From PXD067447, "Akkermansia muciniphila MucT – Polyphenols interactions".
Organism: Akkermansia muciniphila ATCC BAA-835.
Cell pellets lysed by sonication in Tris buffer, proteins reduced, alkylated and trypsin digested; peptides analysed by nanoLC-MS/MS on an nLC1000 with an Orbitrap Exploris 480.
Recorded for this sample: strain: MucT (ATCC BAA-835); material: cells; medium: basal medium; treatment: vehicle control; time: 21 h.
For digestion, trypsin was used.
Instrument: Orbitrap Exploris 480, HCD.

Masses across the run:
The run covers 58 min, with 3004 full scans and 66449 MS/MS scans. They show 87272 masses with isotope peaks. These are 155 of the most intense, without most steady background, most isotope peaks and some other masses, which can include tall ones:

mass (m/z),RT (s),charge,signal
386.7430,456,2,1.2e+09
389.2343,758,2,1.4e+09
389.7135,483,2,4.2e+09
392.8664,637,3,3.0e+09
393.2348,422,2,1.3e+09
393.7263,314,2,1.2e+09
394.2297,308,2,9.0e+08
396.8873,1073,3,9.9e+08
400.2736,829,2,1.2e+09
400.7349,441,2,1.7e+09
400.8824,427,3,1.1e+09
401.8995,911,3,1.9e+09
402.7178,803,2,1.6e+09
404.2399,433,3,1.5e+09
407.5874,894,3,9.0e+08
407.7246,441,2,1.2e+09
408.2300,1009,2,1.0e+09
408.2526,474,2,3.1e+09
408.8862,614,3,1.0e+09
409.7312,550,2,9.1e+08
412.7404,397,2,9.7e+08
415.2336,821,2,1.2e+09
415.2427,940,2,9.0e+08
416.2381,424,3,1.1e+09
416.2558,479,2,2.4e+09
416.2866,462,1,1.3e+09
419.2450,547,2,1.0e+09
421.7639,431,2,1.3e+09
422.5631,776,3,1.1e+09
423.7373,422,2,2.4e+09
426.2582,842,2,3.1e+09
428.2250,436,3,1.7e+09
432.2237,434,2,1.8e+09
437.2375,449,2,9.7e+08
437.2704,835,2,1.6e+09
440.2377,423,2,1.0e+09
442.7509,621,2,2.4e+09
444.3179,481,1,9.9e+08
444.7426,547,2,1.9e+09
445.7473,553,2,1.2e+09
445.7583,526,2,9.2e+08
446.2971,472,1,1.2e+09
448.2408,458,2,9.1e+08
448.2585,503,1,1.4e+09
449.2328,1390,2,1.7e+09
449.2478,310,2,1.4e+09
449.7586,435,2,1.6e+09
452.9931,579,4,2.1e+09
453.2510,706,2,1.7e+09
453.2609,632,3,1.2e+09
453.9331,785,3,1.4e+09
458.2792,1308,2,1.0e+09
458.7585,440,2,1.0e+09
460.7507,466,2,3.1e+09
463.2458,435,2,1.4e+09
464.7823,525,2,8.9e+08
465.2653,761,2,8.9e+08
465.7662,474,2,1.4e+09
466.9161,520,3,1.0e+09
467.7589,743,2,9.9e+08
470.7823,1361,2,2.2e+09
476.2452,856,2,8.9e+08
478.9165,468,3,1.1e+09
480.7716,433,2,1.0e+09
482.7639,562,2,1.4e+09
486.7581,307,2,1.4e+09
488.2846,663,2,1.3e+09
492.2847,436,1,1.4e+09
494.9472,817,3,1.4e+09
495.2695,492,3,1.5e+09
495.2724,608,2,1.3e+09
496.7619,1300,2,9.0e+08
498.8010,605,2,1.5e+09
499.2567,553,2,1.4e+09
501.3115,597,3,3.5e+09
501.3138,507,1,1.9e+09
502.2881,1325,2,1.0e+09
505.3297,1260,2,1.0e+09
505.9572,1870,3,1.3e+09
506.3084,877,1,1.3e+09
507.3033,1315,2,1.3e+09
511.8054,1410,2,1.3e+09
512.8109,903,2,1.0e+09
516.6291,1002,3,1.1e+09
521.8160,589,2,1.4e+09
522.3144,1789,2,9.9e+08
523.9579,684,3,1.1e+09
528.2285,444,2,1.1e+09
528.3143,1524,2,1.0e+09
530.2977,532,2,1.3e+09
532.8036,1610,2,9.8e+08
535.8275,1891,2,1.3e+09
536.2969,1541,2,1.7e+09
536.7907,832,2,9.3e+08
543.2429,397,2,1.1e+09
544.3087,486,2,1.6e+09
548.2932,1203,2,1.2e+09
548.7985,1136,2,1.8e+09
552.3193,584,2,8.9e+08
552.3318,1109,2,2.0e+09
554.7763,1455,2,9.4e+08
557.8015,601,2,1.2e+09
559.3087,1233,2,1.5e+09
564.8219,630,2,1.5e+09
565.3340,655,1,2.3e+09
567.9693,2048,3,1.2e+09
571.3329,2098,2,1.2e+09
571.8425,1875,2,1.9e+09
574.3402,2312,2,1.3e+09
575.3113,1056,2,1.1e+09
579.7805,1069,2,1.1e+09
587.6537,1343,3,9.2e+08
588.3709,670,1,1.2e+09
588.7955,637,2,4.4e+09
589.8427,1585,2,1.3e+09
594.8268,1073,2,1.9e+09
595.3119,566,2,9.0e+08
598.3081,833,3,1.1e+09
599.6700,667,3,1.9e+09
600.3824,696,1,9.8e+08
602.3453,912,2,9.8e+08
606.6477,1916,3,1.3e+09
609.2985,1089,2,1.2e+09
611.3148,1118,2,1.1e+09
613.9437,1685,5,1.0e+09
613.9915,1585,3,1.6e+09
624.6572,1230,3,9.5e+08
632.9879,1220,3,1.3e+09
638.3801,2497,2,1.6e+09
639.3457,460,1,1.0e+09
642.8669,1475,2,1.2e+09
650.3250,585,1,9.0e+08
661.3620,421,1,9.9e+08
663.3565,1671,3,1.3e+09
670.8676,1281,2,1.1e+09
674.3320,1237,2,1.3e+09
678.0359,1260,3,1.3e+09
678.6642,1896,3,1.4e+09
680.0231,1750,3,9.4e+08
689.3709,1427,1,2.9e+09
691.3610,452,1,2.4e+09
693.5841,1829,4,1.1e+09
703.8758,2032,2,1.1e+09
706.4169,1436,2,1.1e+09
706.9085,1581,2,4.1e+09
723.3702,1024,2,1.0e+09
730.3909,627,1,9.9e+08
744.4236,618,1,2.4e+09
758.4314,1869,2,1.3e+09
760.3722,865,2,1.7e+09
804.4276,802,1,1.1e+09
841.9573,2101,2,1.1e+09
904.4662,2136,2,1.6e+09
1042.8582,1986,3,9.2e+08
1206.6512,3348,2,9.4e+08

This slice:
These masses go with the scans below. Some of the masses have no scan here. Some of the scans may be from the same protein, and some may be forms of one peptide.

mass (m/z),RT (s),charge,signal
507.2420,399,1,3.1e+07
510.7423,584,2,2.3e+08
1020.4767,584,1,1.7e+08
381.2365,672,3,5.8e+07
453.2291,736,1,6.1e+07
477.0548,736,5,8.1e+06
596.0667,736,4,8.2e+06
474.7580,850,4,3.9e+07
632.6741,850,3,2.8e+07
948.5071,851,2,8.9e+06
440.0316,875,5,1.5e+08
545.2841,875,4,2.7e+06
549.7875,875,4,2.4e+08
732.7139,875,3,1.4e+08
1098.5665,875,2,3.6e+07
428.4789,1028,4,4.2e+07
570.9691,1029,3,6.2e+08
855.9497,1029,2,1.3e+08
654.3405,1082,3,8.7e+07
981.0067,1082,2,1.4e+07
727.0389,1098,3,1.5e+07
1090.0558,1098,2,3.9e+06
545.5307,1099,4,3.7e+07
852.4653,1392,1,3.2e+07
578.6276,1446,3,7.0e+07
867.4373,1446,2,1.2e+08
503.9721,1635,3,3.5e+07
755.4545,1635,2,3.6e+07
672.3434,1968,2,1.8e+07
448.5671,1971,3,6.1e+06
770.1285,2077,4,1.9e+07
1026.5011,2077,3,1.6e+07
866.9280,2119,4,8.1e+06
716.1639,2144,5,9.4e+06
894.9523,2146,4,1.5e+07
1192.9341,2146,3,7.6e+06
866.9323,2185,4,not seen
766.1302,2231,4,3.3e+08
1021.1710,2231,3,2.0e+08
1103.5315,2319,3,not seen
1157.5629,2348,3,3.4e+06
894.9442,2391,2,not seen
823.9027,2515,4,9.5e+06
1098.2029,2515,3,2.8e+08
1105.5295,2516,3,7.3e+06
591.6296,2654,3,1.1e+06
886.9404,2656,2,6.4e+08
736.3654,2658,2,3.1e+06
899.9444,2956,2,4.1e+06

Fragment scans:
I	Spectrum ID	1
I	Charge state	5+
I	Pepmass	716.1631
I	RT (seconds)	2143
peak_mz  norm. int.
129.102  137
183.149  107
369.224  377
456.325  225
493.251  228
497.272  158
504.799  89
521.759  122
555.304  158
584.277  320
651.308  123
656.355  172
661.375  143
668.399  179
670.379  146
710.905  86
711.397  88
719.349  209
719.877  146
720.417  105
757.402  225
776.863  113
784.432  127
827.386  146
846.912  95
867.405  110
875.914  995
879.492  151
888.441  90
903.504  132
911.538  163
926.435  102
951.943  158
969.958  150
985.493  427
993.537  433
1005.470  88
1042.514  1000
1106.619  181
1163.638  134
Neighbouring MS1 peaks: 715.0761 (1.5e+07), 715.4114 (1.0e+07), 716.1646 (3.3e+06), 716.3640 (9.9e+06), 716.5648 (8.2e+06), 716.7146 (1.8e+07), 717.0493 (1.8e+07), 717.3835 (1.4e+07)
Marked peaks:
719.35 y12(2+)
776.86 y13(2+)
827.39 y14(2+)
875.91 y15(2+)
584.28 y15(3+)
926.44 y16(2+)
969.96 y17(2+)
1005.47 y18(2+)
911.54 b8
504.80 b9(2+)
670.38 b12(2+)
784.43 b14(2+)
867.41 y15-17(2+)
661.38 b12-18(2+)
710.91 b13-18(2+)
711.40 b13-17(2+)
Proposed peptide: KAKPIMLEPIMSVEASTPTDYQGDIMGDLNRR (0.90)
Protein: Elongation factor G (fusA, B2UMU2)
Likely also present: KITIPDPNNIGPMTTWPPR [z=3] - y3 369.22, y4 555.30, y5 656.36, b6 668.40, y6 757.40, b8 879.49, y7 888.44, y8 985.49, b9 993.54, y9 1042.51, b10 1106.62, b11 1163.64

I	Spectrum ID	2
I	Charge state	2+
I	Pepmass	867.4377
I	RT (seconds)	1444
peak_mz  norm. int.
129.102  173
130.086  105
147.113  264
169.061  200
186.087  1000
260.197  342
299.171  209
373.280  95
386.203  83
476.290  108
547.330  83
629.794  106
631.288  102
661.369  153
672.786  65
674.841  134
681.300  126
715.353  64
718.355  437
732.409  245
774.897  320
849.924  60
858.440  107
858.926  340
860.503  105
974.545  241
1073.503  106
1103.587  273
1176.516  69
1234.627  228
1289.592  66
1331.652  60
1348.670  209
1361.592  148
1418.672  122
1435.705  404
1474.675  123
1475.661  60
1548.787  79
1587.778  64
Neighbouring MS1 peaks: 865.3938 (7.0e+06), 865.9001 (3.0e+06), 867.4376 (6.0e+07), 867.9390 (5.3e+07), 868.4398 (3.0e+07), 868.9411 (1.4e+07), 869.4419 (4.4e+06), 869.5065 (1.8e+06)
Marked peaks:
147.11 y1
260.20 y2
373.28 y3
476.29 y4
547.33 y5
661.37 y6
732.41 y7
860.50 y8
974.55 y9
1103.59 y10
1234.63 y11
1348.67 y12
674.84 y12(2+)
1435.71 y13
718.36 y13(2+)
1548.79 y14
774.90 y14(2+)
186.09 b2
299.17 b3
386.20 b4
631.29 b6
1073.50 b10
629.79 b12(2+)
1361.59 b13
681.30 b13(2+)
1474.68 b14
129.10 y1-18
130.09 y1-17
1331.65 y12-17
1418.67 y13-17
169.06 b2-17
672.79 b13-17(2+)
858.93 parent-17(2+)
Proposed peptide: GQISNMENKANACILK (0.99)
Protein: Elongation factor G (fusA, B2UMU2)

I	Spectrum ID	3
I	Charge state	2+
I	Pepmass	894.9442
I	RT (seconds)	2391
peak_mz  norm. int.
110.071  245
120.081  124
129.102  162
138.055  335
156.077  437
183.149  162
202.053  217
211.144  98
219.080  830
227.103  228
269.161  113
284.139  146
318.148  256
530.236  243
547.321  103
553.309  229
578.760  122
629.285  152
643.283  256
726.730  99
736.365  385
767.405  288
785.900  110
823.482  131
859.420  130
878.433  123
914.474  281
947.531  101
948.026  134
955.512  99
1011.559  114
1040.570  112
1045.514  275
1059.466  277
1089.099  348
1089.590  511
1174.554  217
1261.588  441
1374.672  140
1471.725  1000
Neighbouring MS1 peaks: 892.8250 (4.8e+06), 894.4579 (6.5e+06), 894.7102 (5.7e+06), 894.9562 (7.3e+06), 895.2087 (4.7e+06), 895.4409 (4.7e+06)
Marked peaks:
547.32 y5
767.41 y7
914.47 y8
1045.51 y9
1174.55 y10
1261.59 y11
1374.67 y12
1471.73 y13
736.37 y13(2+)
785.90 y14(2+)
859.42 y15(2+)
219.08 b2
318.15 b3
183.15 PL-28 internal
211.14 PL internal
120.08 immonium F
Proposed peptide: AM[+15.9949]VPLSEMFGYSTAIR (0.90)
Protein: Elongation factor G (fusA, B2UMU2)

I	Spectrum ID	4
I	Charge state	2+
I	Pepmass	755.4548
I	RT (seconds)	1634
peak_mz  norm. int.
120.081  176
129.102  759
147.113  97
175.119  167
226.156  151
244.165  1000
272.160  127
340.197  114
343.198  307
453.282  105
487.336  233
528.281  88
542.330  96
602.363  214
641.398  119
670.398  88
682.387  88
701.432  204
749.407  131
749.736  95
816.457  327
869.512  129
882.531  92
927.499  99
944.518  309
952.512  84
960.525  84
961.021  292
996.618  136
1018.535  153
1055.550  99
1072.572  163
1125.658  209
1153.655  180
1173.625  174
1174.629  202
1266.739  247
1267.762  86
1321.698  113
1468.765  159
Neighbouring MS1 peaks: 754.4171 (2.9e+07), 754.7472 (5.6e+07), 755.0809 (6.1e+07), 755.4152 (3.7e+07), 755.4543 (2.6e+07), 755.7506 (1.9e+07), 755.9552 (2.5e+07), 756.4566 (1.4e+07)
Marked peaks:
147.11 y1
244.17 y2
542.33 y6
641.40 y7
996.62 y10
1125.66 y11
670.40 y13(2+)
272.16 b3
869.51 b8
1153.66 b12
1266.74 b13
129.10 y1-18
226.16 y2-18
Proposed peptide: GLTIENKIVGGAIPK (0.99)
Protein: Elongation factor G (fusA, B2UMU2)
Likely also present: KVDPNKIFFTQQDVDALKR [z=3] - y1 175.12, b3 343.20, y4 487.34, y5 602.36, b6 682.39, y6 701.43, y7 816.46, y8 944.52, y9 1072.57, y10 1173.63

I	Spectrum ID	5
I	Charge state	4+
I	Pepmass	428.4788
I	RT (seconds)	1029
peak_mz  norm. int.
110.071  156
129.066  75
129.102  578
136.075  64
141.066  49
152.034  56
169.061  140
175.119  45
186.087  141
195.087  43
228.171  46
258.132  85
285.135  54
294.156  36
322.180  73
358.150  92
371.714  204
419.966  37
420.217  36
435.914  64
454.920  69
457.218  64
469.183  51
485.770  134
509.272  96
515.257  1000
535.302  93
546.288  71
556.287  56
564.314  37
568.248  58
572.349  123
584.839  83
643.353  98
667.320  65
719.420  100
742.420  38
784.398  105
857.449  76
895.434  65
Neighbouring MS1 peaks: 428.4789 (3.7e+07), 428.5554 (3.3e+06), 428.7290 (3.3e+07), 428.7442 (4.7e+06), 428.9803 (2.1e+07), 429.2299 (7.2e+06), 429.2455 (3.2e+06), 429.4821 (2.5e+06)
Marked peaks:
175.12 y1
515.26 y4
258.13 y4(2+)
643.35 y5
322.18 y5(2+)
742.42 y6
371.71 y6(2+)
857.45 y7
485.77 y8(2+)
535.30 y9(2+)
584.84 y10(2+)
435.91 y11(3+)
454.92 y12(3+)
509.27 y13(3+)
186.09 b2
169.06 b2-17
195.09 GH internal
228.17 VK internal
294.16 GHV internal
358.15 YGH internal
457.22 YGHV internal
110.07 immonium H
136.08 immonium Y
Proposed peptide: GQYGHVVIDVKPNER (0.99)
Protein: Elongation factor G (fusA, B2UMU2)

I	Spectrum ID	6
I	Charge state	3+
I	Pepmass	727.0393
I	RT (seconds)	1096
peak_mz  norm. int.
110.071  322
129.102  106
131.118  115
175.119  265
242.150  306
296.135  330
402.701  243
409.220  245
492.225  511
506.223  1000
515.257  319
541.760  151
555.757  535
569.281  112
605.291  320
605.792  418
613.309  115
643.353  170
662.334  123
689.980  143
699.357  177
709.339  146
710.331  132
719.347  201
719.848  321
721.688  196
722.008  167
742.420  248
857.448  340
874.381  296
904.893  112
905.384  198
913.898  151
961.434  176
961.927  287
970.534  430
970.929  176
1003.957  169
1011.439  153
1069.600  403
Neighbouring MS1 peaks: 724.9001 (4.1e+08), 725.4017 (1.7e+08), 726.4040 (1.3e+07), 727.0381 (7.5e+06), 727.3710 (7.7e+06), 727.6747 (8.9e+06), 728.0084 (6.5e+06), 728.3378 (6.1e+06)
Compared with scan 5, this peptide measures about 468.21 Da heavier. The peaks in common include that scan's y1, y4, y5, y6 and y7.
Marked peaks:
175.12 y1
515.26 y4
643.35 y5
742.42 y6
857.45 y7
970.53 y8
1069.60 y9
874.38 b9
1011.44 b10
506.22 b10(2+)
555.76 b11(2+)
605.29 b12(2+)
719.35 b14(2+)
110.07 immonium H
605.79 b12(2+) 13C
719.85 b14(2+) 13C
Proposed peptide: [-17.0265]-QSGGRGQYGHVVIDVKPNER (0.90)
Protein: Elongation factor G (fusA, B2UMU2)

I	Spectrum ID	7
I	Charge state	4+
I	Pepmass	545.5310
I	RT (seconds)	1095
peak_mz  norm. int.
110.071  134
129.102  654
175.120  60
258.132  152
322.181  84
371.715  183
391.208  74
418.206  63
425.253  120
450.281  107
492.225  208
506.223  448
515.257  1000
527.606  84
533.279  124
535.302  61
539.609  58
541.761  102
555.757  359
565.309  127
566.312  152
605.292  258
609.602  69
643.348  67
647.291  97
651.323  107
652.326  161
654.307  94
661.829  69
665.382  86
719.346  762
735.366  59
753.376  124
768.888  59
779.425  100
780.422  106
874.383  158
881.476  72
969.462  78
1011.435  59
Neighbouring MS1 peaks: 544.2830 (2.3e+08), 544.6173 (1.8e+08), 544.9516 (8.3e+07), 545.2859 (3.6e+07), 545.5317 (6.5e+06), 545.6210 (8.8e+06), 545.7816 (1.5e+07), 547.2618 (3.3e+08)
Same neutral mass as scan 6, in a different charge state and at about the same time. The peaks in common include scan 6's b10, b10(2+), b11(2+), b12(2+), b14(2+), y1, y4 and y5.
Marked peaks:
175.12 y1
418.21 y3
515.26 y4
258.13 y4(2+)
643.35 y5
322.18 y5(2+)
371.72 y6(2+)
535.30 y9(2+)
654.31 b7
874.38 b9
1011.44 b10
506.22 b10(2+)
555.76 b11(2+)
605.29 b12(2+)
661.83 b13(2+)
719.35 b14(2+)
768.89 b15(2+)
110.07 immonium H
Proposed peptide: [-17.0265]-QSGGRGQYGHVVIDVKPNER (0.99)
Protein: Elongation factor G (fusA, B2UMU2)
Likely also present: YRAPYTTNVDFRK [z=3] - b3 391.21, y3 450.28, y4 565.31, b5 651.32

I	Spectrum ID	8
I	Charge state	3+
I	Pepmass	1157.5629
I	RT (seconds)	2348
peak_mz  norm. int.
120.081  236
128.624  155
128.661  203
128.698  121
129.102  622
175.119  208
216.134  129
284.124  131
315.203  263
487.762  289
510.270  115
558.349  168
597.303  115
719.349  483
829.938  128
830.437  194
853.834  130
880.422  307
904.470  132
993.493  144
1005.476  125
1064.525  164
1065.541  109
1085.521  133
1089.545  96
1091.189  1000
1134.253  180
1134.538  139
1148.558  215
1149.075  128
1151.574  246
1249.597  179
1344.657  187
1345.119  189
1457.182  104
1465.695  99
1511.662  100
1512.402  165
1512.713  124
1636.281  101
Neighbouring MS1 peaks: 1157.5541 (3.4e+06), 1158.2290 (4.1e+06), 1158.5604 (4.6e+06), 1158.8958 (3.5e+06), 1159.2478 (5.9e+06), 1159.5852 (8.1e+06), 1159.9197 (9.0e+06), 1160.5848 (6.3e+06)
Marked peaks:
175.12 y1
558.35 y4
487.76 y8(2+)
1089.55 y9
719.35 y12(2+)
1005.48 y18(2+)
1465.70 y26(2+)
1636.28 y29(2+)
1091.19 y29(3+)
1457.18 b27(2+)
1151.57 parent-18(3+)
Proposed peptide: AKPIMLEPIMSVEASTPTDYQGDIMGDLNRR, carrying a sodium ion in place of a proton (+21.982 Da) at an undetermined site (0.40)
Protein: Elongation factor G (fusA, B2UMU2), if the peptide is right

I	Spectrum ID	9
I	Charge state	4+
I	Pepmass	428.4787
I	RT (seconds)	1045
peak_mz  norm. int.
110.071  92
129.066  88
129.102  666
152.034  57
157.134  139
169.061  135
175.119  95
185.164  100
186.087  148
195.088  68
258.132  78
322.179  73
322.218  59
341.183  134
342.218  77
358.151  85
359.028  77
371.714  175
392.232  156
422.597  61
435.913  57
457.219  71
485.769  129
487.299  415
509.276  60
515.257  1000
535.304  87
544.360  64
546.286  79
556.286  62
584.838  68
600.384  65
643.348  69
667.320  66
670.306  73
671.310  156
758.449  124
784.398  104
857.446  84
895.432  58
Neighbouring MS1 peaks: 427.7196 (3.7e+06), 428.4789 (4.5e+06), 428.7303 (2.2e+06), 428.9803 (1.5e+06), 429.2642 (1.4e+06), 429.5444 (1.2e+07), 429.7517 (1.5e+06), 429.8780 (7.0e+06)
Same precursor as scan 5 and at about the same time. Shared peaks include scan 5's y5(2+), y6(2+), y7, y8(2+), y9(2+), y10(2+), y11(3+) and y13(3+).
Marked peaks:
175.12 y1
515.26 y4
258.13 y4(2+)
643.35 y5
322.18 y5(2+)
371.71 y6(2+)
857.45 y7
485.77 y8(2+)
535.30 y9(2+)
584.84 y10(2+)
435.91 y11(3+)
509.28 y13(3+)
186.09 b2
169.06 b2-17
195.09 GH internal
358.15 YGH internal
457.22 YGHV internal
110.07 immonium H
Proposed peptide: GQYGHVVIDVKPNER (0.99)
Protein: Elongation factor G (fusA, B2UMU2)

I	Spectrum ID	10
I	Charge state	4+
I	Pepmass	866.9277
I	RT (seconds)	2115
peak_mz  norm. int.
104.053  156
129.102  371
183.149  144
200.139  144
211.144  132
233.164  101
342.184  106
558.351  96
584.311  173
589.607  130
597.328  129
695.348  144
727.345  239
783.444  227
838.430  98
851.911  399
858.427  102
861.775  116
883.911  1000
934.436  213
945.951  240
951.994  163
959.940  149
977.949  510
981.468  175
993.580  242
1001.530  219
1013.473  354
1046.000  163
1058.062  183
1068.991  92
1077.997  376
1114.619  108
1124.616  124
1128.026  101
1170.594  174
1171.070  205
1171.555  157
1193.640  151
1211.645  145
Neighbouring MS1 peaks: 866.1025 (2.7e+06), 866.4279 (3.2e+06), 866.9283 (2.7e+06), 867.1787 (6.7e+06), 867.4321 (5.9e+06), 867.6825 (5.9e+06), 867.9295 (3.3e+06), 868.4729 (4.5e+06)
Marked peaks:
558.35 y4
727.35 y12(2+)
883.91 y15(2+)
589.61 y15(3+)
934.44 y16(2+)
977.95 y17(2+)
1013.47 y18(2+)
1078.00 y19(2+)
200.14 b2
783.44 b7
993.58 b9
1124.62 b10
1211.65 b11
695.35 y12-64(2+)
851.91 y15-64(2+)
945.95 y17-64(2+)
981.47 y18-64(2+)
1068.99 y19-18(2+)
1193.64 b11-18
597.33 b11-18(2+)
183.15 PI-28 internal
211.14 PI internal
342.18 PIM internal
584.31 PIMLE internal
104.05 immonium M
Proposed peptide: AKPIMLEPIMSVEASTPTDYQGDIM[+15.9949]GDLNRR (0.90)
Protein: Elongation factor G (fusA, B2UMU2)

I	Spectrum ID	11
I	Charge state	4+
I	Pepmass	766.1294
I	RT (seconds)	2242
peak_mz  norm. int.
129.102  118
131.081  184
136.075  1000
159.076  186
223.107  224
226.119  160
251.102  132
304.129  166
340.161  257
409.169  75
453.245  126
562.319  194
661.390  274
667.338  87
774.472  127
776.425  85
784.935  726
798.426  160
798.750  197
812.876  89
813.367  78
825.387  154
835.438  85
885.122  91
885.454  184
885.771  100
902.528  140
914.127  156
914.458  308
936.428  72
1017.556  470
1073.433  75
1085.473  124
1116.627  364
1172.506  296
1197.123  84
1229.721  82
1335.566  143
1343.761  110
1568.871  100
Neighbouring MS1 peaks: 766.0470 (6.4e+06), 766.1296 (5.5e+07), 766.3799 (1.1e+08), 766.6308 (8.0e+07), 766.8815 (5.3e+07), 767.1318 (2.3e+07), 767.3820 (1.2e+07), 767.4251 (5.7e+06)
Marked peaks:
562.32 y5
661.39 y6
774.47 y7
902.53 y8
1017.56 y9
1116.63 y10
1229.72 y11
1343.76 y12
1568.87 y14
784.94 y14(2+)
1197.12 y21(2+)
798.43 y21(3+)
885.12 y23(3+)
914.13 y24(3+)
159.08 b2
409.17 b4
129.10 y1-18
776.43 y14-17(2+)
304.13 b3-18
131.08 a2
223.11 SY-28 internal
226.12 PQ internal
251.10 SY internal
340.16 PQN internal
453.25 QVPQ internal
667.34 PQNLVD internal
136.08 immonium Y
885.45 y23(3+) 13C
914.46 y24(3+) 13C
Proposed peptide: ASYSMEPSHFEQVPQNLVDQIVSEKAK (0.99)
Protein: Elongation factor G (fusA, B2UMU2)

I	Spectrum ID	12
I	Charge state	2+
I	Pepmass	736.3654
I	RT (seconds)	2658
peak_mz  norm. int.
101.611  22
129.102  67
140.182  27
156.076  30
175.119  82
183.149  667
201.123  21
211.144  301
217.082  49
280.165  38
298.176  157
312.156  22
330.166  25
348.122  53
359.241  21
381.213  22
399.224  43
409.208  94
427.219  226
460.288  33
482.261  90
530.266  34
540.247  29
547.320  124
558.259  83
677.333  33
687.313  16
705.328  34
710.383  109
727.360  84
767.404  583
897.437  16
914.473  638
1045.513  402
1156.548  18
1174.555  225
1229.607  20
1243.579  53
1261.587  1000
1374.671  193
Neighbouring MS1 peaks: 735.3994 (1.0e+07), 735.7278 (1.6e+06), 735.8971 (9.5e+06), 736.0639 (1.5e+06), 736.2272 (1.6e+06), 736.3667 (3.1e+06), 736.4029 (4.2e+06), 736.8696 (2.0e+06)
Against scan 3, the neutral mass is about 317.16 Da lighter. The peaks in common include that scan's y5, y7, y8, y9, y10, y11 and y12.
Marked peaks:
175.12 y1
359.24 y3
460.29 y4
547.32 y5
710.38 y6
767.40 y7
914.47 y8
1045.51 y9
1174.56 y10
1261.59 y11
1374.67 y12
211.14 b2
298.18 b3
427.22 b4
558.26 b5
705.33 b6
1156.55 y10-18
1243.58 y11-18
280.17 b3-18
409.21 b4-18
540.25 b5-18
687.31 b6-18
183.15 a2
399.22 a4
530.27 a5
677.33 a6
727.36 parent-18(2+)
201.12 LS internal
217.08 SE internal
312.16 LSE-18 internal
330.17 LSE internal
348.12 SEM internal
Proposed peptide: PLSEMFGYSTAIR (0.99)
Protein: Elongation factor G (fusA, B2UMU2)

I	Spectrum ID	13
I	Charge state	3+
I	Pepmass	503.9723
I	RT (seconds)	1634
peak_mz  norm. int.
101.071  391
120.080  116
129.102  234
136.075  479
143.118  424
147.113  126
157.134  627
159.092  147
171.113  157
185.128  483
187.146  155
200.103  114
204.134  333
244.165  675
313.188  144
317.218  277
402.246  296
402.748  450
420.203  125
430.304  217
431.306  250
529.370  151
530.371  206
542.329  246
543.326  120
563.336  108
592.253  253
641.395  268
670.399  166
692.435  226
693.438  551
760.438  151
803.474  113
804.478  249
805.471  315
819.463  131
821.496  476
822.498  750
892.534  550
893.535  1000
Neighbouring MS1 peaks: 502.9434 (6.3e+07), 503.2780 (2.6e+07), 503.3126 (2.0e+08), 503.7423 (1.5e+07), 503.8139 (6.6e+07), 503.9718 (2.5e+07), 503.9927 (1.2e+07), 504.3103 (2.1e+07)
The same neutral mass as scan 4, at another charge and at about the same time. The peaks in common include that scan's y1, y2, y6, y7 and y13(2+).
Marked peaks:
147.11 y1
244.17 y2
542.33 y6
641.40 y7
563.34 y11(2+)
670.40 y13(2+)
171.11 b2
129.10 y1-18
143.12 a2
Proposed peptide: GLTIENKIVGGAIPK (0.90)
Protein: Elongation factor G (fusA, B2UMU2)
Likely also present: IAQYVLLGK [z=2] - b2 185.13, y2 204.13, b3 313.19, y3 317.22, y4 430.30, y5 529.37, y6 692.44

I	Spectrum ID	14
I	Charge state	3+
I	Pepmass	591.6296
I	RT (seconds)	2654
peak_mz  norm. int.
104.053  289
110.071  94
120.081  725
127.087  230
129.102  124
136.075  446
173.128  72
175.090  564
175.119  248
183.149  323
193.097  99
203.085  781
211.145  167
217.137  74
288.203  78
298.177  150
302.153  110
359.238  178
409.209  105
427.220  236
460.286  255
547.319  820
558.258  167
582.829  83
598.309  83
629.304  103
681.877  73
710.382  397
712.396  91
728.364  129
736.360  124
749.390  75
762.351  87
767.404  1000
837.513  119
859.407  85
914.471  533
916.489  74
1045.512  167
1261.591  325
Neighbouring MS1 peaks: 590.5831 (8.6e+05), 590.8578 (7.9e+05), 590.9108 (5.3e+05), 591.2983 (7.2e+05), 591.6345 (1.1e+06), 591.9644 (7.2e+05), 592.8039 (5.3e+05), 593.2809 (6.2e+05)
Relative to scan 3, the neutral mass is about 16.01 Da lighter. The peaks in common include scan 3's y5, y7, y8, y9, y11 and y13(2+).
Marked peaks:
175.12 y1
288.20 y2
359.24 y3
460.29 y4
547.32 y5
710.38 y6
767.40 y7
914.47 y8
1045.51 y9
1261.59 y11
736.36 y13(2+)
203.09 b2
302.15 b3
728.36 b7
859.41 b8
749.39 y7-18
175.09 a2
183.15 PL-28 internal
211.15 PL internal
298.18 PLS internal
427.22 PLSE internal
558.26 PLSEM internal
104.05 immonium M
120.08 immonium F
136.08 immonium Y
Proposed peptide: AMVPLSEMFGYSTAIR (0.99)
Protein: Elongation factor G (fusA, B2UMU2)

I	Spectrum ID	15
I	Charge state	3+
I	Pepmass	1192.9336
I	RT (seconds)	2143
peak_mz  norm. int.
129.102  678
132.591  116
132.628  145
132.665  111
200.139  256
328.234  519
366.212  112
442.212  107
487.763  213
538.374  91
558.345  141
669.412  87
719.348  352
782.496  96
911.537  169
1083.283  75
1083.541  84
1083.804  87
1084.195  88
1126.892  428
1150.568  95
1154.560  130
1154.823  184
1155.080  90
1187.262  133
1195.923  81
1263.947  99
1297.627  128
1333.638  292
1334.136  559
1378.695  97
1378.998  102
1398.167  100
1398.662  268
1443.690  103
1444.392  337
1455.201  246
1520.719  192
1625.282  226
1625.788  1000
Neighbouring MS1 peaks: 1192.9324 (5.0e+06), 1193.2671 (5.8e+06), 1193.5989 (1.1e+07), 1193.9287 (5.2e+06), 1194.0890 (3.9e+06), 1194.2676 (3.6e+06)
Marked peaks:
558.35 y4
487.76 y8(2+)
719.35 y12(2+)
1333.64 y24(2+)
1625.28 y29(2+)
200.14 b2
328.23 b3
538.37 b5
669.41 b6
782.50 b7
911.54 b8
1187.26 parent-17(3+)
1334.14 y24(2+) 13C
Proposed peptide: KAKPIMLEPIMSVEASTPTDYQGDIMGDLNRR (0.90)
Protein: Elongation factor G (fusA, B2UMU2)

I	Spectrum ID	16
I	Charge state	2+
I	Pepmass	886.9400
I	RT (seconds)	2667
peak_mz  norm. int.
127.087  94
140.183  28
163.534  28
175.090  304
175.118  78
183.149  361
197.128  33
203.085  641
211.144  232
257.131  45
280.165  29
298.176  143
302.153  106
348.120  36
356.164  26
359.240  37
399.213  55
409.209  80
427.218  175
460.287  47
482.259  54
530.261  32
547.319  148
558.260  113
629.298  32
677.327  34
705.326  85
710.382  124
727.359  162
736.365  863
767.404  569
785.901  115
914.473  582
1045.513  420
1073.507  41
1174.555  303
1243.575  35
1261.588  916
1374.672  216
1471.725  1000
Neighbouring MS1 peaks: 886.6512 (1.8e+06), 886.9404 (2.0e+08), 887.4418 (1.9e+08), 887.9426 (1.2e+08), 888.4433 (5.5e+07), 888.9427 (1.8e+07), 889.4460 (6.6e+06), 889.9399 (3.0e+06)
The same neutral mass as scan 14, in a different charge state and at about the same time. The peaks in common include that scan's y4, y5, y6, y7, y8, y9, y11 and y13(2+).
Marked peaks:
175.12 y1
359.24 y3
460.29 y4
547.32 y5
710.38 y6
767.40 y7
914.47 y8
1045.51 y9
1174.56 y10
1261.59 y11
1374.67 y12
1471.73 y13
736.37 y13(2+)
785.90 y14(2+)
203.09 b2
302.15 b3
1243.58 y11-18
727.36 y13-18(2+)
175.09 a2
183.15 PL-28 internal
197.13 VP internal
211.14 PL internal
280.17 PLS-18 internal
298.18 PLS internal
348.12 SEM internal
427.22 PLSE internal
558.26 PLSEM internal
705.33 PLSEMF internal
Proposed peptide: AMVPLSEMFGYSTAIR (0.99)
Protein: Elongation factor G (fusA, B2UMU2)

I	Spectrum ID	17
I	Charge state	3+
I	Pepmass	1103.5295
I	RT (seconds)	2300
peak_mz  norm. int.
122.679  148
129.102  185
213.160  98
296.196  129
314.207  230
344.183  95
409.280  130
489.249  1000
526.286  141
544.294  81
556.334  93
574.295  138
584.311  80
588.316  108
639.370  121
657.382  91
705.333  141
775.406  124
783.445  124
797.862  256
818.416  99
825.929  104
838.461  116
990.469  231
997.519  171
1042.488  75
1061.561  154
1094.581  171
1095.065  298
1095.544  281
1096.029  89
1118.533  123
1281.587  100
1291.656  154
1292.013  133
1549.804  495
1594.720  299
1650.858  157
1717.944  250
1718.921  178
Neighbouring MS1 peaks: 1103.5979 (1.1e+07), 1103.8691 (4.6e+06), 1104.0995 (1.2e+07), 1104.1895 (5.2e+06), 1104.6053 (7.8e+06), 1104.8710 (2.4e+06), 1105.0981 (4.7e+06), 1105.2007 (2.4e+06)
Marked peaks:
574.30 y5
705.33 y6
818.42 y7
990.47 y9
1118.53 y10
1281.59 y11
1594.72 y14
797.86 y14(2+)
783.45 b7
1096.03 b20(2+)
584.31 PIMLE internal
Proposed peptide: AKPIMLEPIM[+15.9949]SVEASTPTDYQGDIMGDLNR (0.90)
Protein: Elongation factor G (fusA, B2UMU2)
Likely also present: VITIETPTGELVDHLVPMNK [z=2] - b2 213.16, b3 314.21, y4 489.25, b5 556.33, y5 588.32, b6 657.38, y7 838.46, y14 1549.80, y15 1650.86, b16 1717.94

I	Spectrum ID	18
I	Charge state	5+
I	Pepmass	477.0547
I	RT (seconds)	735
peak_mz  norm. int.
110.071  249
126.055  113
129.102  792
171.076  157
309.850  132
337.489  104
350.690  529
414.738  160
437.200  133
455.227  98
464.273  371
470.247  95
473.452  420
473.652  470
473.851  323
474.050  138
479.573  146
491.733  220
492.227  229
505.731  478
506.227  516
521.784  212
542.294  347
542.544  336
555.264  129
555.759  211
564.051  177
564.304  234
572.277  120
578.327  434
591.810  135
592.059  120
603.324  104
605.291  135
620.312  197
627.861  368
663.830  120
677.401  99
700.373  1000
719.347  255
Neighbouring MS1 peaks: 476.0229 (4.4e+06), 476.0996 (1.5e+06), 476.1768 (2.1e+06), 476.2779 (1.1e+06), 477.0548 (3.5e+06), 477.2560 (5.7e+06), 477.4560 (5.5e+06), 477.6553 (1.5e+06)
Marked peaks:
603.32 y5
700.37 y6
350.69 y6(2+)
414.74 y7(2+)
464.27 y8(2+)
309.85 y8(3+)
521.78 y9(2+)
578.33 y10(2+)
627.86 y11(2+)
677.40 y12(2+)
129.10 y1-18
437.20 b9-18(2+)
505.73 b10-18(2+)
506.23 b10-17(2+)
555.26 b11-18(2+)
555.76 b11-17(2+)
605.29 b12-17(2+)
719.35 b14-17(2+)
473.45 parent-18(5+)
473.65 parent-17(5+)
110.07 immonium H
473.85 parent-17(5+) 13C
474.05 parent-17(5+) 13C2
Proposed peptide: QSGGRGQYGHVVIDVKPNERGK (0.90)
Protein: Elongation factor G (fusA, B2UMU2)

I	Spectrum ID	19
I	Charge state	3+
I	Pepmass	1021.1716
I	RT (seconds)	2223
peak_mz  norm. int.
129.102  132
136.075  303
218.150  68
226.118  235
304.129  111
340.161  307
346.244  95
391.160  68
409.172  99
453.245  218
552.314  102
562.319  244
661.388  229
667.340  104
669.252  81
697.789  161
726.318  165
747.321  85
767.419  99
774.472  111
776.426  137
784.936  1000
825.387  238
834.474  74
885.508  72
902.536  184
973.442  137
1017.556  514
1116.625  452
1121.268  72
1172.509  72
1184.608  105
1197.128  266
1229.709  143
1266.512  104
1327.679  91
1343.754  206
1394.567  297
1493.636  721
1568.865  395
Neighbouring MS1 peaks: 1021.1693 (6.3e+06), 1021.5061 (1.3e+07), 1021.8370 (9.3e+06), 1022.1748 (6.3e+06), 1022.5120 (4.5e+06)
Same neutral mass as scan 11, in a different charge state and at about the same time. Recurring here: that scan's y8, y9, y10, y11, y12, y14, y14(2+) and y21(2+).
Marked peaks:
218.15 y2
346.24 y3
562.32 y5
661.39 y6
774.47 y7
902.54 y8
1017.56 y9
1116.63 y10
1229.71 y11
1343.75 y12
1568.87 y14
784.94 y14(2+)
834.47 y15(2+)
1197.13 y21(2+)
409.17 b4
669.25 b6
1266.51 b11
1394.57 b12
697.79 b12(2+)
1493.64 b13
747.32 b13(2+)
973.44 b17(2+)
129.10 y1-18
885.51 y8-17
776.43 y14-17(2+)
304.13 b3-18
391.16 b4-18
226.12 PQ internal
340.16 PQN internal
453.25 QVPQ internal
552.31 PQNLV internal
667.34 PQNLVD internal
726.32 PSHFEQ internal
136.08 immonium Y
Proposed peptide: ASYSMEPSHFEQVPQNLVDQIVSEKAK (0.99)
Protein: Elongation factor G (fusA, B2UMU2)

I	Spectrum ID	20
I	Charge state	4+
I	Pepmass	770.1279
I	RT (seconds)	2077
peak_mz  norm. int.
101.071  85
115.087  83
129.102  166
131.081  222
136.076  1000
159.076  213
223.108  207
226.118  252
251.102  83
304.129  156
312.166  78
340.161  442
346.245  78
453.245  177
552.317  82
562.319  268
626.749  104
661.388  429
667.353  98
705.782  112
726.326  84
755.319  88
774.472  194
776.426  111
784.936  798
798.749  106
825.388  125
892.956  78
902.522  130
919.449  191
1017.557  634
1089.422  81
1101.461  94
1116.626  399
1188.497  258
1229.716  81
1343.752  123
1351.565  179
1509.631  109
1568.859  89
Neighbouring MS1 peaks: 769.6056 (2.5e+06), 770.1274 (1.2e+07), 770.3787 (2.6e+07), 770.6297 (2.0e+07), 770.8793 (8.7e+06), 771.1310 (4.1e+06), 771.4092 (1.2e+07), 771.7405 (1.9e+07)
Relative to scan 19, the neutral mass is about 15.99 Da heavier. Shared peaks include that scan's y7, y8, y9, y10, y11, y12, y14 and y14(2+). Shifted by that mass, divided by the ion's charge: scan 19's b12(2+) to 705.78, b13 to 1509.63, b13(2+) to 755.32.
Marked peaks:
346.25 y3
562.32 y5
661.39 y6
774.47 y7
902.52 y8
1017.56 y9
1116.63 y10
1229.72 y11
1343.75 y12
1568.86 y14
784.94 y14(2+)
919.45 y24(3+)
159.08 b2
705.78 b12(2+)
1509.63 b13
755.32 b13(2+)
129.10 y1-18
776.43 y14-17(2+)
304.13 b3-18
131.08 a2
223.11 SY-28 internal
226.12 PQ internal
251.10 SY internal
340.16 PQN internal
453.25 QVPQ internal
552.32 PQNLV internal
101.07 immonium Q
136.08 immonium Y
Proposed peptide: ASYSM[+15.9949]EPSHFEQVPQNLVDQIVSEKAK (0.98)
Protein: Elongation factor G (fusA, B2UMU2)

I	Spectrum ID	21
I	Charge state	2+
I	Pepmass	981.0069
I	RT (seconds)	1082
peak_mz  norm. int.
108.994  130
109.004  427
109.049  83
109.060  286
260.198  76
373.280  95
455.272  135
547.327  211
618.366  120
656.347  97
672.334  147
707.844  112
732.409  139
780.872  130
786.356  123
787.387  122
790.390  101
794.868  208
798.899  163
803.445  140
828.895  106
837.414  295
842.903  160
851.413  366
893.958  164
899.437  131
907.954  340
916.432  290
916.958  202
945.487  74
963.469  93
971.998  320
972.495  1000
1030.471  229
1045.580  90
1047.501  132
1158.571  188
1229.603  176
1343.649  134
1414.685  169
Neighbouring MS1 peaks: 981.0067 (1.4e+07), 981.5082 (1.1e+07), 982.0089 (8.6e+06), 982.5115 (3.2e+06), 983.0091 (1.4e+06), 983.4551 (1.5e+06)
Compared with scan 2, the neutral mass is about 227.14 Da heavier. Shared peaks include scan 2's y2 and y3. Moved by the same mass, divided by the ion's charge: scan 2's b13(2+) to 794.87 (b14(2+) here).
Marked peaks:
260.20 y2
373.28 y3
547.33 y4
618.37 y5
732.41 y6
803.45 y7
1045.58 y9
455.27 b4
656.35 b6
787.39 b7
916.43 b8
1030.47 b9
1158.57 b10
1229.60 b11
1343.65 b12
672.33 b12(2+)
1414.69 b13
707.84 b13(2+)
794.87 b14(2+)
851.41 b15(2+)
907.95 b16(2+)
893.96 y16-18(2+)
786.36 b14-17(2+)
842.90 b15-17(2+)
899.44 b16-17(2+)
972.00 parent-18(2+)
972.50 parent-17(2+)
Proposed peptide: RGQISNMENKANAC[+71.0371]ILK (0.90)
Protein: Elongation factor G (fusA, B2UMU2)

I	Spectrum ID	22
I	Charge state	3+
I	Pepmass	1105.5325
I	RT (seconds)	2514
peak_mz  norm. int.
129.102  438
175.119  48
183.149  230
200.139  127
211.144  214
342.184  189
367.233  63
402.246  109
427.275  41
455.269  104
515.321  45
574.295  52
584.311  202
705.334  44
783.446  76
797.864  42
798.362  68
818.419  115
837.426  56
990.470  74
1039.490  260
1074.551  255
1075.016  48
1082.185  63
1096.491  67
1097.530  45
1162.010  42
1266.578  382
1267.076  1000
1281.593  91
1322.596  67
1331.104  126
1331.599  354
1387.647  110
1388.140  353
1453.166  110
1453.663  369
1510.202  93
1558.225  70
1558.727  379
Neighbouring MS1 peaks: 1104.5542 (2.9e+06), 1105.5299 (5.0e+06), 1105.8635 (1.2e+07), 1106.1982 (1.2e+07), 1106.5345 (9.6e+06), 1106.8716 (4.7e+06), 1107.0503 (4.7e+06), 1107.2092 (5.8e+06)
Marked peaks:
175.12 y1
402.25 y3
574.30 y5
705.33 y6
818.42 y7
990.47 y9
1281.59 y11
797.86 y14(2+)
1266.58 y23(2+)
1331.10 y24(2+)
1387.65 y25(2+)
1453.17 y26(2+)
1558.23 y28(2+)
200.14 b2
783.45 b7
1322.60 y24-17(2+)
342.18 PIM internal
455.27 PIML internal
584.31 PIMLE internal
798.36 y14(2+) 13C
1267.08 y23(2+) 13C
1331.60 y24(2+) 13C
1388.14 y25(2+) 13C
1453.66 y26(2+) 13C
Proposed peptide: AKPIMLEPIMSVEASTPTDYQGDIMGDLNR plus a sodium ion in place of a proton (+21.982 Da), site not determined (0.40)
Protein: Elongation factor G (fusA, B2UMU2), if the peptide is right

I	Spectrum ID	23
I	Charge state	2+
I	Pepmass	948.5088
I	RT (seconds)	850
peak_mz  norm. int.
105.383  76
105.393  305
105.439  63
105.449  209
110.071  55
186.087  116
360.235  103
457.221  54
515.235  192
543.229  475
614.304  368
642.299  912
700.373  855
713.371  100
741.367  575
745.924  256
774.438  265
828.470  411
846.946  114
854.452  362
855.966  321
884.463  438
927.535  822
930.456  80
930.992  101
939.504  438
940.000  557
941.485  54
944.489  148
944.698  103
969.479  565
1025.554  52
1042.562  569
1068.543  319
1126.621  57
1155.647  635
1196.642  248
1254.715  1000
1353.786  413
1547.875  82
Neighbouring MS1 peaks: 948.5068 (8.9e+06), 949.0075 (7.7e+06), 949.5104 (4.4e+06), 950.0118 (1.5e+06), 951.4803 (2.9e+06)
Relative to scan 5, the neutral mass is about 185.12 Da heavier. The peaks in common include that scan's b2. Shifted by that mass: scan 5's y1 to 360.24 (y3 here), y4 to 700.37 (y6 here), y5 to 828.47 (y7 here), y6 to 927.54 (y8 here), y7 to 1042.56 (y9 here).
Marked peaks:
360.24 y3
700.37 y6
828.47 y7
927.54 y8
1042.56 y9
1155.65 y10
1254.72 y11
1353.79 y12
745.92 y13(2+)
1547.88 y14
774.44 y14(2+)
855.97 y15(2+)
186.09 b2
543.23 b5
642.30 b6
741.37 b7
854.45 b8
969.48 b9
1068.54 b10
1196.64 b11
846.95 b15(2+)
515.24 a5
614.30 a6
713.37 a7
941.49 a9
939.50 parent-18(2+)
940.00 parent-17(2+)
457.22 YGHV internal
110.07 immonium H
Proposed peptide: GQYGHVVIDVKPNERGK (0.99)
Protein: Elongation factor G (fusA, B2UMU2)

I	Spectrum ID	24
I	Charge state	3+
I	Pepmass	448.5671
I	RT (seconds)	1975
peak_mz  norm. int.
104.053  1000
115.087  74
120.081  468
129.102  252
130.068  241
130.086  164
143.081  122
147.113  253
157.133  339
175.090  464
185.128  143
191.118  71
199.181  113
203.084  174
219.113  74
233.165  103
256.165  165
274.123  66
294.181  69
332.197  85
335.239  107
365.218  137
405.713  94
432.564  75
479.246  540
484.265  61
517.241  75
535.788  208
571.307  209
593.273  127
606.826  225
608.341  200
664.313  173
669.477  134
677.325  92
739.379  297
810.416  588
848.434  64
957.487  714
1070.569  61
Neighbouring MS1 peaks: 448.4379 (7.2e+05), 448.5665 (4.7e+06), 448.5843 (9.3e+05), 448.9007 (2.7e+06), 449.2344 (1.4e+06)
Marked peaks:
147.11 y1
294.18 y2
365.22 y3
608.34 y5
739.38 y6
810.42 y7
405.71 y7(2+)
957.49 y8
479.25 y8(2+)
1070.57 y9
535.79 y9(2+)
571.31 y10(2+)
606.83 y11(2+)
203.08 b2
274.12 b3
129.10 y1-18
130.09 y1-17
517.24 b10-17(2+)
175.09 a2
115.09 AA-28 internal
143.08 AA internal
157.13 AI-28 internal
185.13 AI internal
191.12 FA-28 internal
219.11 FA internal
256.17 AAI internal
332.20 AIF internal
104.05 immonium M
120.08 immonium F
Proposed peptide: MAAIFAMKDAFK (0.99)
Protein: Elongation factor G (fusA, B2UMU2)

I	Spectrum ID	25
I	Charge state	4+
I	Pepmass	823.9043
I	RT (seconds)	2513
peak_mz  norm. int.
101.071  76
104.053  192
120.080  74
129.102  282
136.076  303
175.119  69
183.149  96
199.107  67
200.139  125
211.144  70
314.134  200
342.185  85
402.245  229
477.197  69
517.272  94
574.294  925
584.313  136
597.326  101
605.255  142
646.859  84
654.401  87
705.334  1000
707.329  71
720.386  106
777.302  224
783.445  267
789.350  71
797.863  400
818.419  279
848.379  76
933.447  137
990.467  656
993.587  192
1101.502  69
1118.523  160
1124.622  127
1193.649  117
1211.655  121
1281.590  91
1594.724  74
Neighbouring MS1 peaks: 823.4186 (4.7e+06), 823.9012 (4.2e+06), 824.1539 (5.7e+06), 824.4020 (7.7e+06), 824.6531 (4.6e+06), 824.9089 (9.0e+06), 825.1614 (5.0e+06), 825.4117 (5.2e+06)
Against scan 17, the neutral mass is about 15.98 Da lighter. The peaks in common include that scan's y5, y6, y7, y9, y10, y11, y14 and y14(2+).
Marked peaks:
175.12 y1
402.25 y3
517.27 y4
574.29 y5
705.33 y6
818.42 y7
933.45 y8
990.47 y9
1118.52 y10
1281.59 y11
1594.72 y14
797.86 y14(2+)
848.38 y15(2+)
200.14 b2
654.40 b6
783.45 b7
993.59 b9
1124.62 b10
1211.66 b11
720.39 b13(2+)
1101.50 y10-17
789.35 y14-17(2+)
1193.65 b11-18
597.33 b11-18(2+)
646.86 b12-18(2+)
183.15 PI-28 internal
199.11 TP internal
211.14 PI internal
314.13 PTD internal
342.19 PIM internal
477.20 PTDY internal
584.31 PIMLE internal
605.26 PTDYQ internal
101.07 immonium Q
104.05 immonium M
136.08 immonium Y
Proposed peptide: AKPIMLEPIMSVEASTPTDYQGDIMGDLNR (0.99)
Protein: Elongation factor G (fusA, B2UMU2)

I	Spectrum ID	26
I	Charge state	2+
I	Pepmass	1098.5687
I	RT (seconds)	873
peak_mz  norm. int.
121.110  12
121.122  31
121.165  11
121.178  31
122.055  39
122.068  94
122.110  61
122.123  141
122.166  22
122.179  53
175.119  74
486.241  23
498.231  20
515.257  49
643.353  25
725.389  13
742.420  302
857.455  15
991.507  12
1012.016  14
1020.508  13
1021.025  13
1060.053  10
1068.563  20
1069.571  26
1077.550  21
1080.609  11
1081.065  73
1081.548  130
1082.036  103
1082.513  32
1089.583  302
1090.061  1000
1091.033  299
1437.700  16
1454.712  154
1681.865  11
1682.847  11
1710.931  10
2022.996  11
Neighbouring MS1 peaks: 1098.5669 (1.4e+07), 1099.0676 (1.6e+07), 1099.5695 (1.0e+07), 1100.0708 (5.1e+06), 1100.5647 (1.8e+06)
Against scan 6, the neutral mass is about 17.03 Da heavier. The peaks in common include that scan's y1, y4, y5 and y6.
Marked peaks:
175.12 y1
515.26 y4
643.35 y5
742.42 y6
486.24 b5
1454.71 b14
1681.87 b16
498.23 y4-17
725.39 y6-17
1090.06 parent-17(2+)
Proposed peptide: QSGGRGQYGHVVIDVKPNER (0.90)
Protein: Elongation factor G (fusA, B2UMU2)

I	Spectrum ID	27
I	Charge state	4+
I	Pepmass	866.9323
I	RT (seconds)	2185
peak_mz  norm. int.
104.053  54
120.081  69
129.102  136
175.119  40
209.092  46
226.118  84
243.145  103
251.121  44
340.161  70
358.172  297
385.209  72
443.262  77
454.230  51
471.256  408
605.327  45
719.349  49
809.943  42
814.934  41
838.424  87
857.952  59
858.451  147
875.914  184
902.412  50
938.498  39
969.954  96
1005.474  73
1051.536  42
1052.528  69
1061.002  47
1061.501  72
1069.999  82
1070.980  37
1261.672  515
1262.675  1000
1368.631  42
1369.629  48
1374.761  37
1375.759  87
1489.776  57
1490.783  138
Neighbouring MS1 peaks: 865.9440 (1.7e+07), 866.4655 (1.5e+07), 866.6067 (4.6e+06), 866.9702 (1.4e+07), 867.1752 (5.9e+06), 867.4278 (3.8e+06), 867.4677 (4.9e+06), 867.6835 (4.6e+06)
Marked peaks:
175.12 y1
719.35 y12(2+)
875.91 y15(2+)
969.95 y17(2+)
1005.47 y18(2+)
1070.00 y19(2+)
857.95 b16(2+)
1061.00 y19-18(2+)
605.33 b11-18(2+)
104.05 immonium M
1061.50 y19-18(2+) 13C
Proposed peptide: AKPIM[+15.9949]LEPIMSVEASTPTDYQGDIMGDLNRR (0.30) / AKPIMLEPIM[+15.9949]SVEASTPTDYQGDIMGDLNRR (0.30)
Protein: Elongation factor G (fusA, B2UMU2), if the peptide is right
Likely also present: NKDIPLNVAYAMLNR [z=2] - b2 243.15, b3 358.17, b4 471.26, y7 838.42, y9 1051.54, y11 1261.67, y12 1374.76, y13 1489.78

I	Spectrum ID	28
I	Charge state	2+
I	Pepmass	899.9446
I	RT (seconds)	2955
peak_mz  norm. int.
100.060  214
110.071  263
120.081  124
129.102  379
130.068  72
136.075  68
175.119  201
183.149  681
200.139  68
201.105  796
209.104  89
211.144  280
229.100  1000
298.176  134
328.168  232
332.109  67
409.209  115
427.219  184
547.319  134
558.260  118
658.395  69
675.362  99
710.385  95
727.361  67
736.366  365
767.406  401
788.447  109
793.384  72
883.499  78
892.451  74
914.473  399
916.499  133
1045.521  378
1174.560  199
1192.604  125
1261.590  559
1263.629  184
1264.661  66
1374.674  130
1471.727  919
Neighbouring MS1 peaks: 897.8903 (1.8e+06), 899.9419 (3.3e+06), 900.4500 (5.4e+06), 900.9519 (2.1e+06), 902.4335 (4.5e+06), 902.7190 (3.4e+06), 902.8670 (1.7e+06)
Against scan 14, the neutral mass is about 26.01 Da heavier. Recurring here: scan 14's y1, y5, y6, y7, y8, y9, y11 and y13(2+). Shifted by that mass: that scan's b3 to 328.17.
Marked peaks:
175.12 y1
547.32 y5
710.39 y6
767.41 y7
914.47 y8
1045.52 y9
1174.56 y10
1261.59 y11
1374.67 y12
1471.73 y13
736.37 y13(2+)
229.10 b2
328.17 b3
727.36 y13-18(2+)
201.11 a2
183.15 PL-28 internal
211.14 PL internal
298.18 PLS internal
427.22 PLSE internal
558.26 PLSEM internal
120.08 immonium F
136.08 immonium Y
Proposed peptide: [+26.0157]-AMVPLSEMFGYSTAIR (0.80)
Protein: Elongation factor G (fusA, B2UMU2), if the peptide is right

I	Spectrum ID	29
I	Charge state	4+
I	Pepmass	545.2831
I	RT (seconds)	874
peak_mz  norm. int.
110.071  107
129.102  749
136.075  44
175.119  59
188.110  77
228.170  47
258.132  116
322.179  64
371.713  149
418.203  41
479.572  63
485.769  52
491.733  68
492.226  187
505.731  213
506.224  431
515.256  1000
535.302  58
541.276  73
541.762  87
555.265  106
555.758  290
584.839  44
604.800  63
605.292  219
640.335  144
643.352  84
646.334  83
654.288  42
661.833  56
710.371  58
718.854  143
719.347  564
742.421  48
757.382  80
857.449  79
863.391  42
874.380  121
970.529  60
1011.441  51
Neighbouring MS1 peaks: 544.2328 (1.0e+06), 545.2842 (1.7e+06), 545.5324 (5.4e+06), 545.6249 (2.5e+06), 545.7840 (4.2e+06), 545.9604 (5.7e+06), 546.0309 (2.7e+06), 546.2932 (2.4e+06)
Marked peaks: no assignments
Proposed peptide: none found

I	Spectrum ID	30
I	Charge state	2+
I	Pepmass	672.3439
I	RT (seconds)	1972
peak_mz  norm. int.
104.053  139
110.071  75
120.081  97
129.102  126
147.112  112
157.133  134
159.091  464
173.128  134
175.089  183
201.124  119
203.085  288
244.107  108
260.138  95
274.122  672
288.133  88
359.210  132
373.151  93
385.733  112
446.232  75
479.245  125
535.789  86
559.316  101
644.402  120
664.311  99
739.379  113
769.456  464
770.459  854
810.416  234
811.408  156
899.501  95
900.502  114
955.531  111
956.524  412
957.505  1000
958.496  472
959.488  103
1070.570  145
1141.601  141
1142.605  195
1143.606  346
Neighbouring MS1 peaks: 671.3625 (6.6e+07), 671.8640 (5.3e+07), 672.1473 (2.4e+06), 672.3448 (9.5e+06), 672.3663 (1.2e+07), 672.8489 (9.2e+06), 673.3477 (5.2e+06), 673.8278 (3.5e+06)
Same neutral mass as scan 24, in a different charge state and at about the same time. Shared peaks include that scan's b2, b3, y1, y6, y7, y8(2+), y9 and y9(2+).
Marked peaks:
147.11 y1
739.38 y6
810.42 y7
479.25 y8(2+)
1070.57 y9
535.79 y9(2+)
1141.60 y10
203.09 b2
274.12 b3
129.10 y1-18
175.09 a2
104.05 immonium M
120.08 immonium F
1142.61 y10 13C
Proposed peptide: MAAIFAMKDAFK (0.99)
Protein: Elongation factor G (fusA, B2UMU2)

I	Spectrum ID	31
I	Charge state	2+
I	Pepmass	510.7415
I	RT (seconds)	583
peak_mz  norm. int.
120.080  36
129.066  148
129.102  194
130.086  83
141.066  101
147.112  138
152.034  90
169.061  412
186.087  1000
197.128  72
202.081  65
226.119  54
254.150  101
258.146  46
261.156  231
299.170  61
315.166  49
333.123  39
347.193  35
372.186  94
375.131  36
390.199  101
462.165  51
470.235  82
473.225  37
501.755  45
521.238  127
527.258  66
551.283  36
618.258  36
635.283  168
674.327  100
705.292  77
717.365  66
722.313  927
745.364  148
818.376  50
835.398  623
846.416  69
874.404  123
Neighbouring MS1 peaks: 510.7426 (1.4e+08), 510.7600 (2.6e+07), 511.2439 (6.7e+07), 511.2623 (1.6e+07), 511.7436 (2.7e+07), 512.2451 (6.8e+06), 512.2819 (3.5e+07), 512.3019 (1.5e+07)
Compared with scan 2, this peptide measures about 713.39 Da lighter. Shared peaks include that scan's b2, b3 and y1. Moved by the same mass: scan 2's y9 to 261.16 (y2 here), y10 to 390.20 (y3 here), y11 to 521.24 (y4 here), y12 to 635.28 (y5 here), y13 to 722.31 (y6 here).
Marked peaks:
147.11 y1
261.16 y2
390.20 y3
521.24 y4
635.28 y5
722.31 y6
835.40 y7
186.09 b2
299.17 b3
129.10 y1-18
130.09 y1-17
372.19 y3-18
618.26 y5-17
705.29 y6-17
818.38 y7-17
473.23 y8-18(2+)
169.06 b2-17
202.08 SN internal
315.17 ISN internal
333.12 SNM internal
375.13 NME internal
462.17 SNME internal
Proposed peptide: GQISNMENK (0.99)
Protein: Elongation factor G (fusA, B2UMU2)
Likely also present: RTPDGFAEK [z=2] - y3 347.19, b4 470.24, b5 527.26, y5 551.28, b6 674.33, b7 745.36, b8 874.40

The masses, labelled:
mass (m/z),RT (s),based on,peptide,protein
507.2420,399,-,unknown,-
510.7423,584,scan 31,GQISNMENK,fusA
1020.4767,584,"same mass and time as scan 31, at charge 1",GQISNMENK,fusA
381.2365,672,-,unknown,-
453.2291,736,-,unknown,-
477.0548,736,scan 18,QSGGRGQYGHVVIDVKPNERGK,fusA
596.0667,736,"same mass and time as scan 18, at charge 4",QSGGRGQYGHVVIDVKPNERGK,fusA
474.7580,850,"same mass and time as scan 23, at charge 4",GQYGHVVIDVKPNERGK,fusA
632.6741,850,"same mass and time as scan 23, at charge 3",GQYGHVVIDVKPNERGK,fusA
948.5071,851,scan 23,GQYGHVVIDVKPNERGK,fusA
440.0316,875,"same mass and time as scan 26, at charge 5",QSGGRGQYGHVVIDVKPNER,fusA
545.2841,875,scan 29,unknown,-
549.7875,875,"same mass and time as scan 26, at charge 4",QSGGRGQYGHVVIDVKPNER,fusA
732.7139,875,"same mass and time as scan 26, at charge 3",QSGGRGQYGHVVIDVKPNER,fusA
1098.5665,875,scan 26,QSGGRGQYGHVVIDVKPNER,fusA
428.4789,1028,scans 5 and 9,GQYGHVVIDVKPNER,fusA
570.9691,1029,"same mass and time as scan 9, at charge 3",GQYGHVVIDVKPNER,fusA
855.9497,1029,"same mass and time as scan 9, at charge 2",GQYGHVVIDVKPNER,fusA
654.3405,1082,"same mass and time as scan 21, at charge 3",RGQISNMENKANAC[+71.0371]ILK,fusA
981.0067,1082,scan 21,RGQISNMENKANAC[+71.0371]ILK,fusA
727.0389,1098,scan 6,[-17.0265]-QSGGRGQYGHVVIDVKPNER,fusA
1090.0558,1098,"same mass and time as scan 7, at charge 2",[-17.0265]-QSGGRGQYGHVVIDVKPNER,fusA
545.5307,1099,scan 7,[-17.0265]-QSGGRGQYGHVVIDVKPNER,fusA
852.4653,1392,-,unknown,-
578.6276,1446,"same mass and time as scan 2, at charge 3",GQISNMENKANACILK,fusA
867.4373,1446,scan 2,GQISNMENKANACILK,fusA
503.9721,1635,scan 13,GLTIENKIVGGAIPK,fusA
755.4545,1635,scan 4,GLTIENKIVGGAIPK,fusA
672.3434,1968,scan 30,MAAIFAMKDAFK,fusA
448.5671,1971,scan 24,MAAIFAMKDAFK,fusA
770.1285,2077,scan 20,ASYSM[+15.9949]EPSHFEQVPQNLVDQIVSEKAK,fusA
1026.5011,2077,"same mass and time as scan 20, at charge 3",ASYSM[+15.9949]EPSHFEQVPQNLVDQIVSEKAK,fusA
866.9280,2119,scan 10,AKPIMLEPIMSVEASTPTDYQGDIM[+15.9949]GDLNRR,fusA
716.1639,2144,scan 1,KAKPIMLEPIMSVEASTPTDYQGDIMGDLNRR,fusA
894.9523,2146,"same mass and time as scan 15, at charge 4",KAKPIMLEPIMSVEASTPTDYQGDIMGDLNRR,fusA
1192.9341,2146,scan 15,KAKPIMLEPIMSVEASTPTDYQGDIMGDLNRR,fusA
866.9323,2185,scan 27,AKPIM[+15.9949]LEPIMSVEASTPTDYQGDIMGDLNRR (only a guess),"fusA, if the peptide is right"
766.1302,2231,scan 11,ASYSMEPSHFEQVPQNLVDQIVSEKAK,fusA
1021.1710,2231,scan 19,ASYSMEPSHFEQVPQNLVDQIVSEKAK,fusA
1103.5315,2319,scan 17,AKPIMLEPIM[+15.9949]SVEASTPTDYQGDIMGDLNR,fusA
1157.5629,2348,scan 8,"AKPIMLEPIMSVEASTPTDYQGDIMGDLNRR, carrying a sodium ion in place of a proton (+21.982 Da) at an undetermined site (only a guess)","fusA, if the peptide is right"
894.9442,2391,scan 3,AM[+15.9949]VPLSEMFGYSTAIR,fusA
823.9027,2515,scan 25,AKPIMLEPIMSVEASTPTDYQGDIMGDLNR,fusA
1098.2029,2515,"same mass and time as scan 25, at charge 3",AKPIMLEPIMSVEASTPTDYQGDIMGDLNR,fusA
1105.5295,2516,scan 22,"AKPIMLEPIMSVEASTPTDYQGDIMGDLNR plus a sodium ion in place of a proton (+21.982 Da), site not determined (only a guess)","fusA, if the peptide is right"
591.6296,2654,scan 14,AMVPLSEMFGYSTAIR,fusA
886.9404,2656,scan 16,AMVPLSEMFGYSTAIR,fusA
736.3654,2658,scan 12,PLSEMFGYSTAIR,fusA
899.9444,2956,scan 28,[+26.0157]-AMVPLSEMFGYSTAIR (uncertain),"fusA, if the peptide is right"

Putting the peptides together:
- Scans 1, 2, 3, 4, 5, 6, 7, 9, 10, 11, 12, 13, 14, 15, 16, 17, 18, 19, 20, 21, 23, 24, 25, 26, 30 and 31: 15 peptides of Elongation factor G (fusA, B2UMU2). These scans cover residues 522-558, 606-682 and 689-715 of its 715 residues. Scans 8, 22, 27 and 28 may belong here too.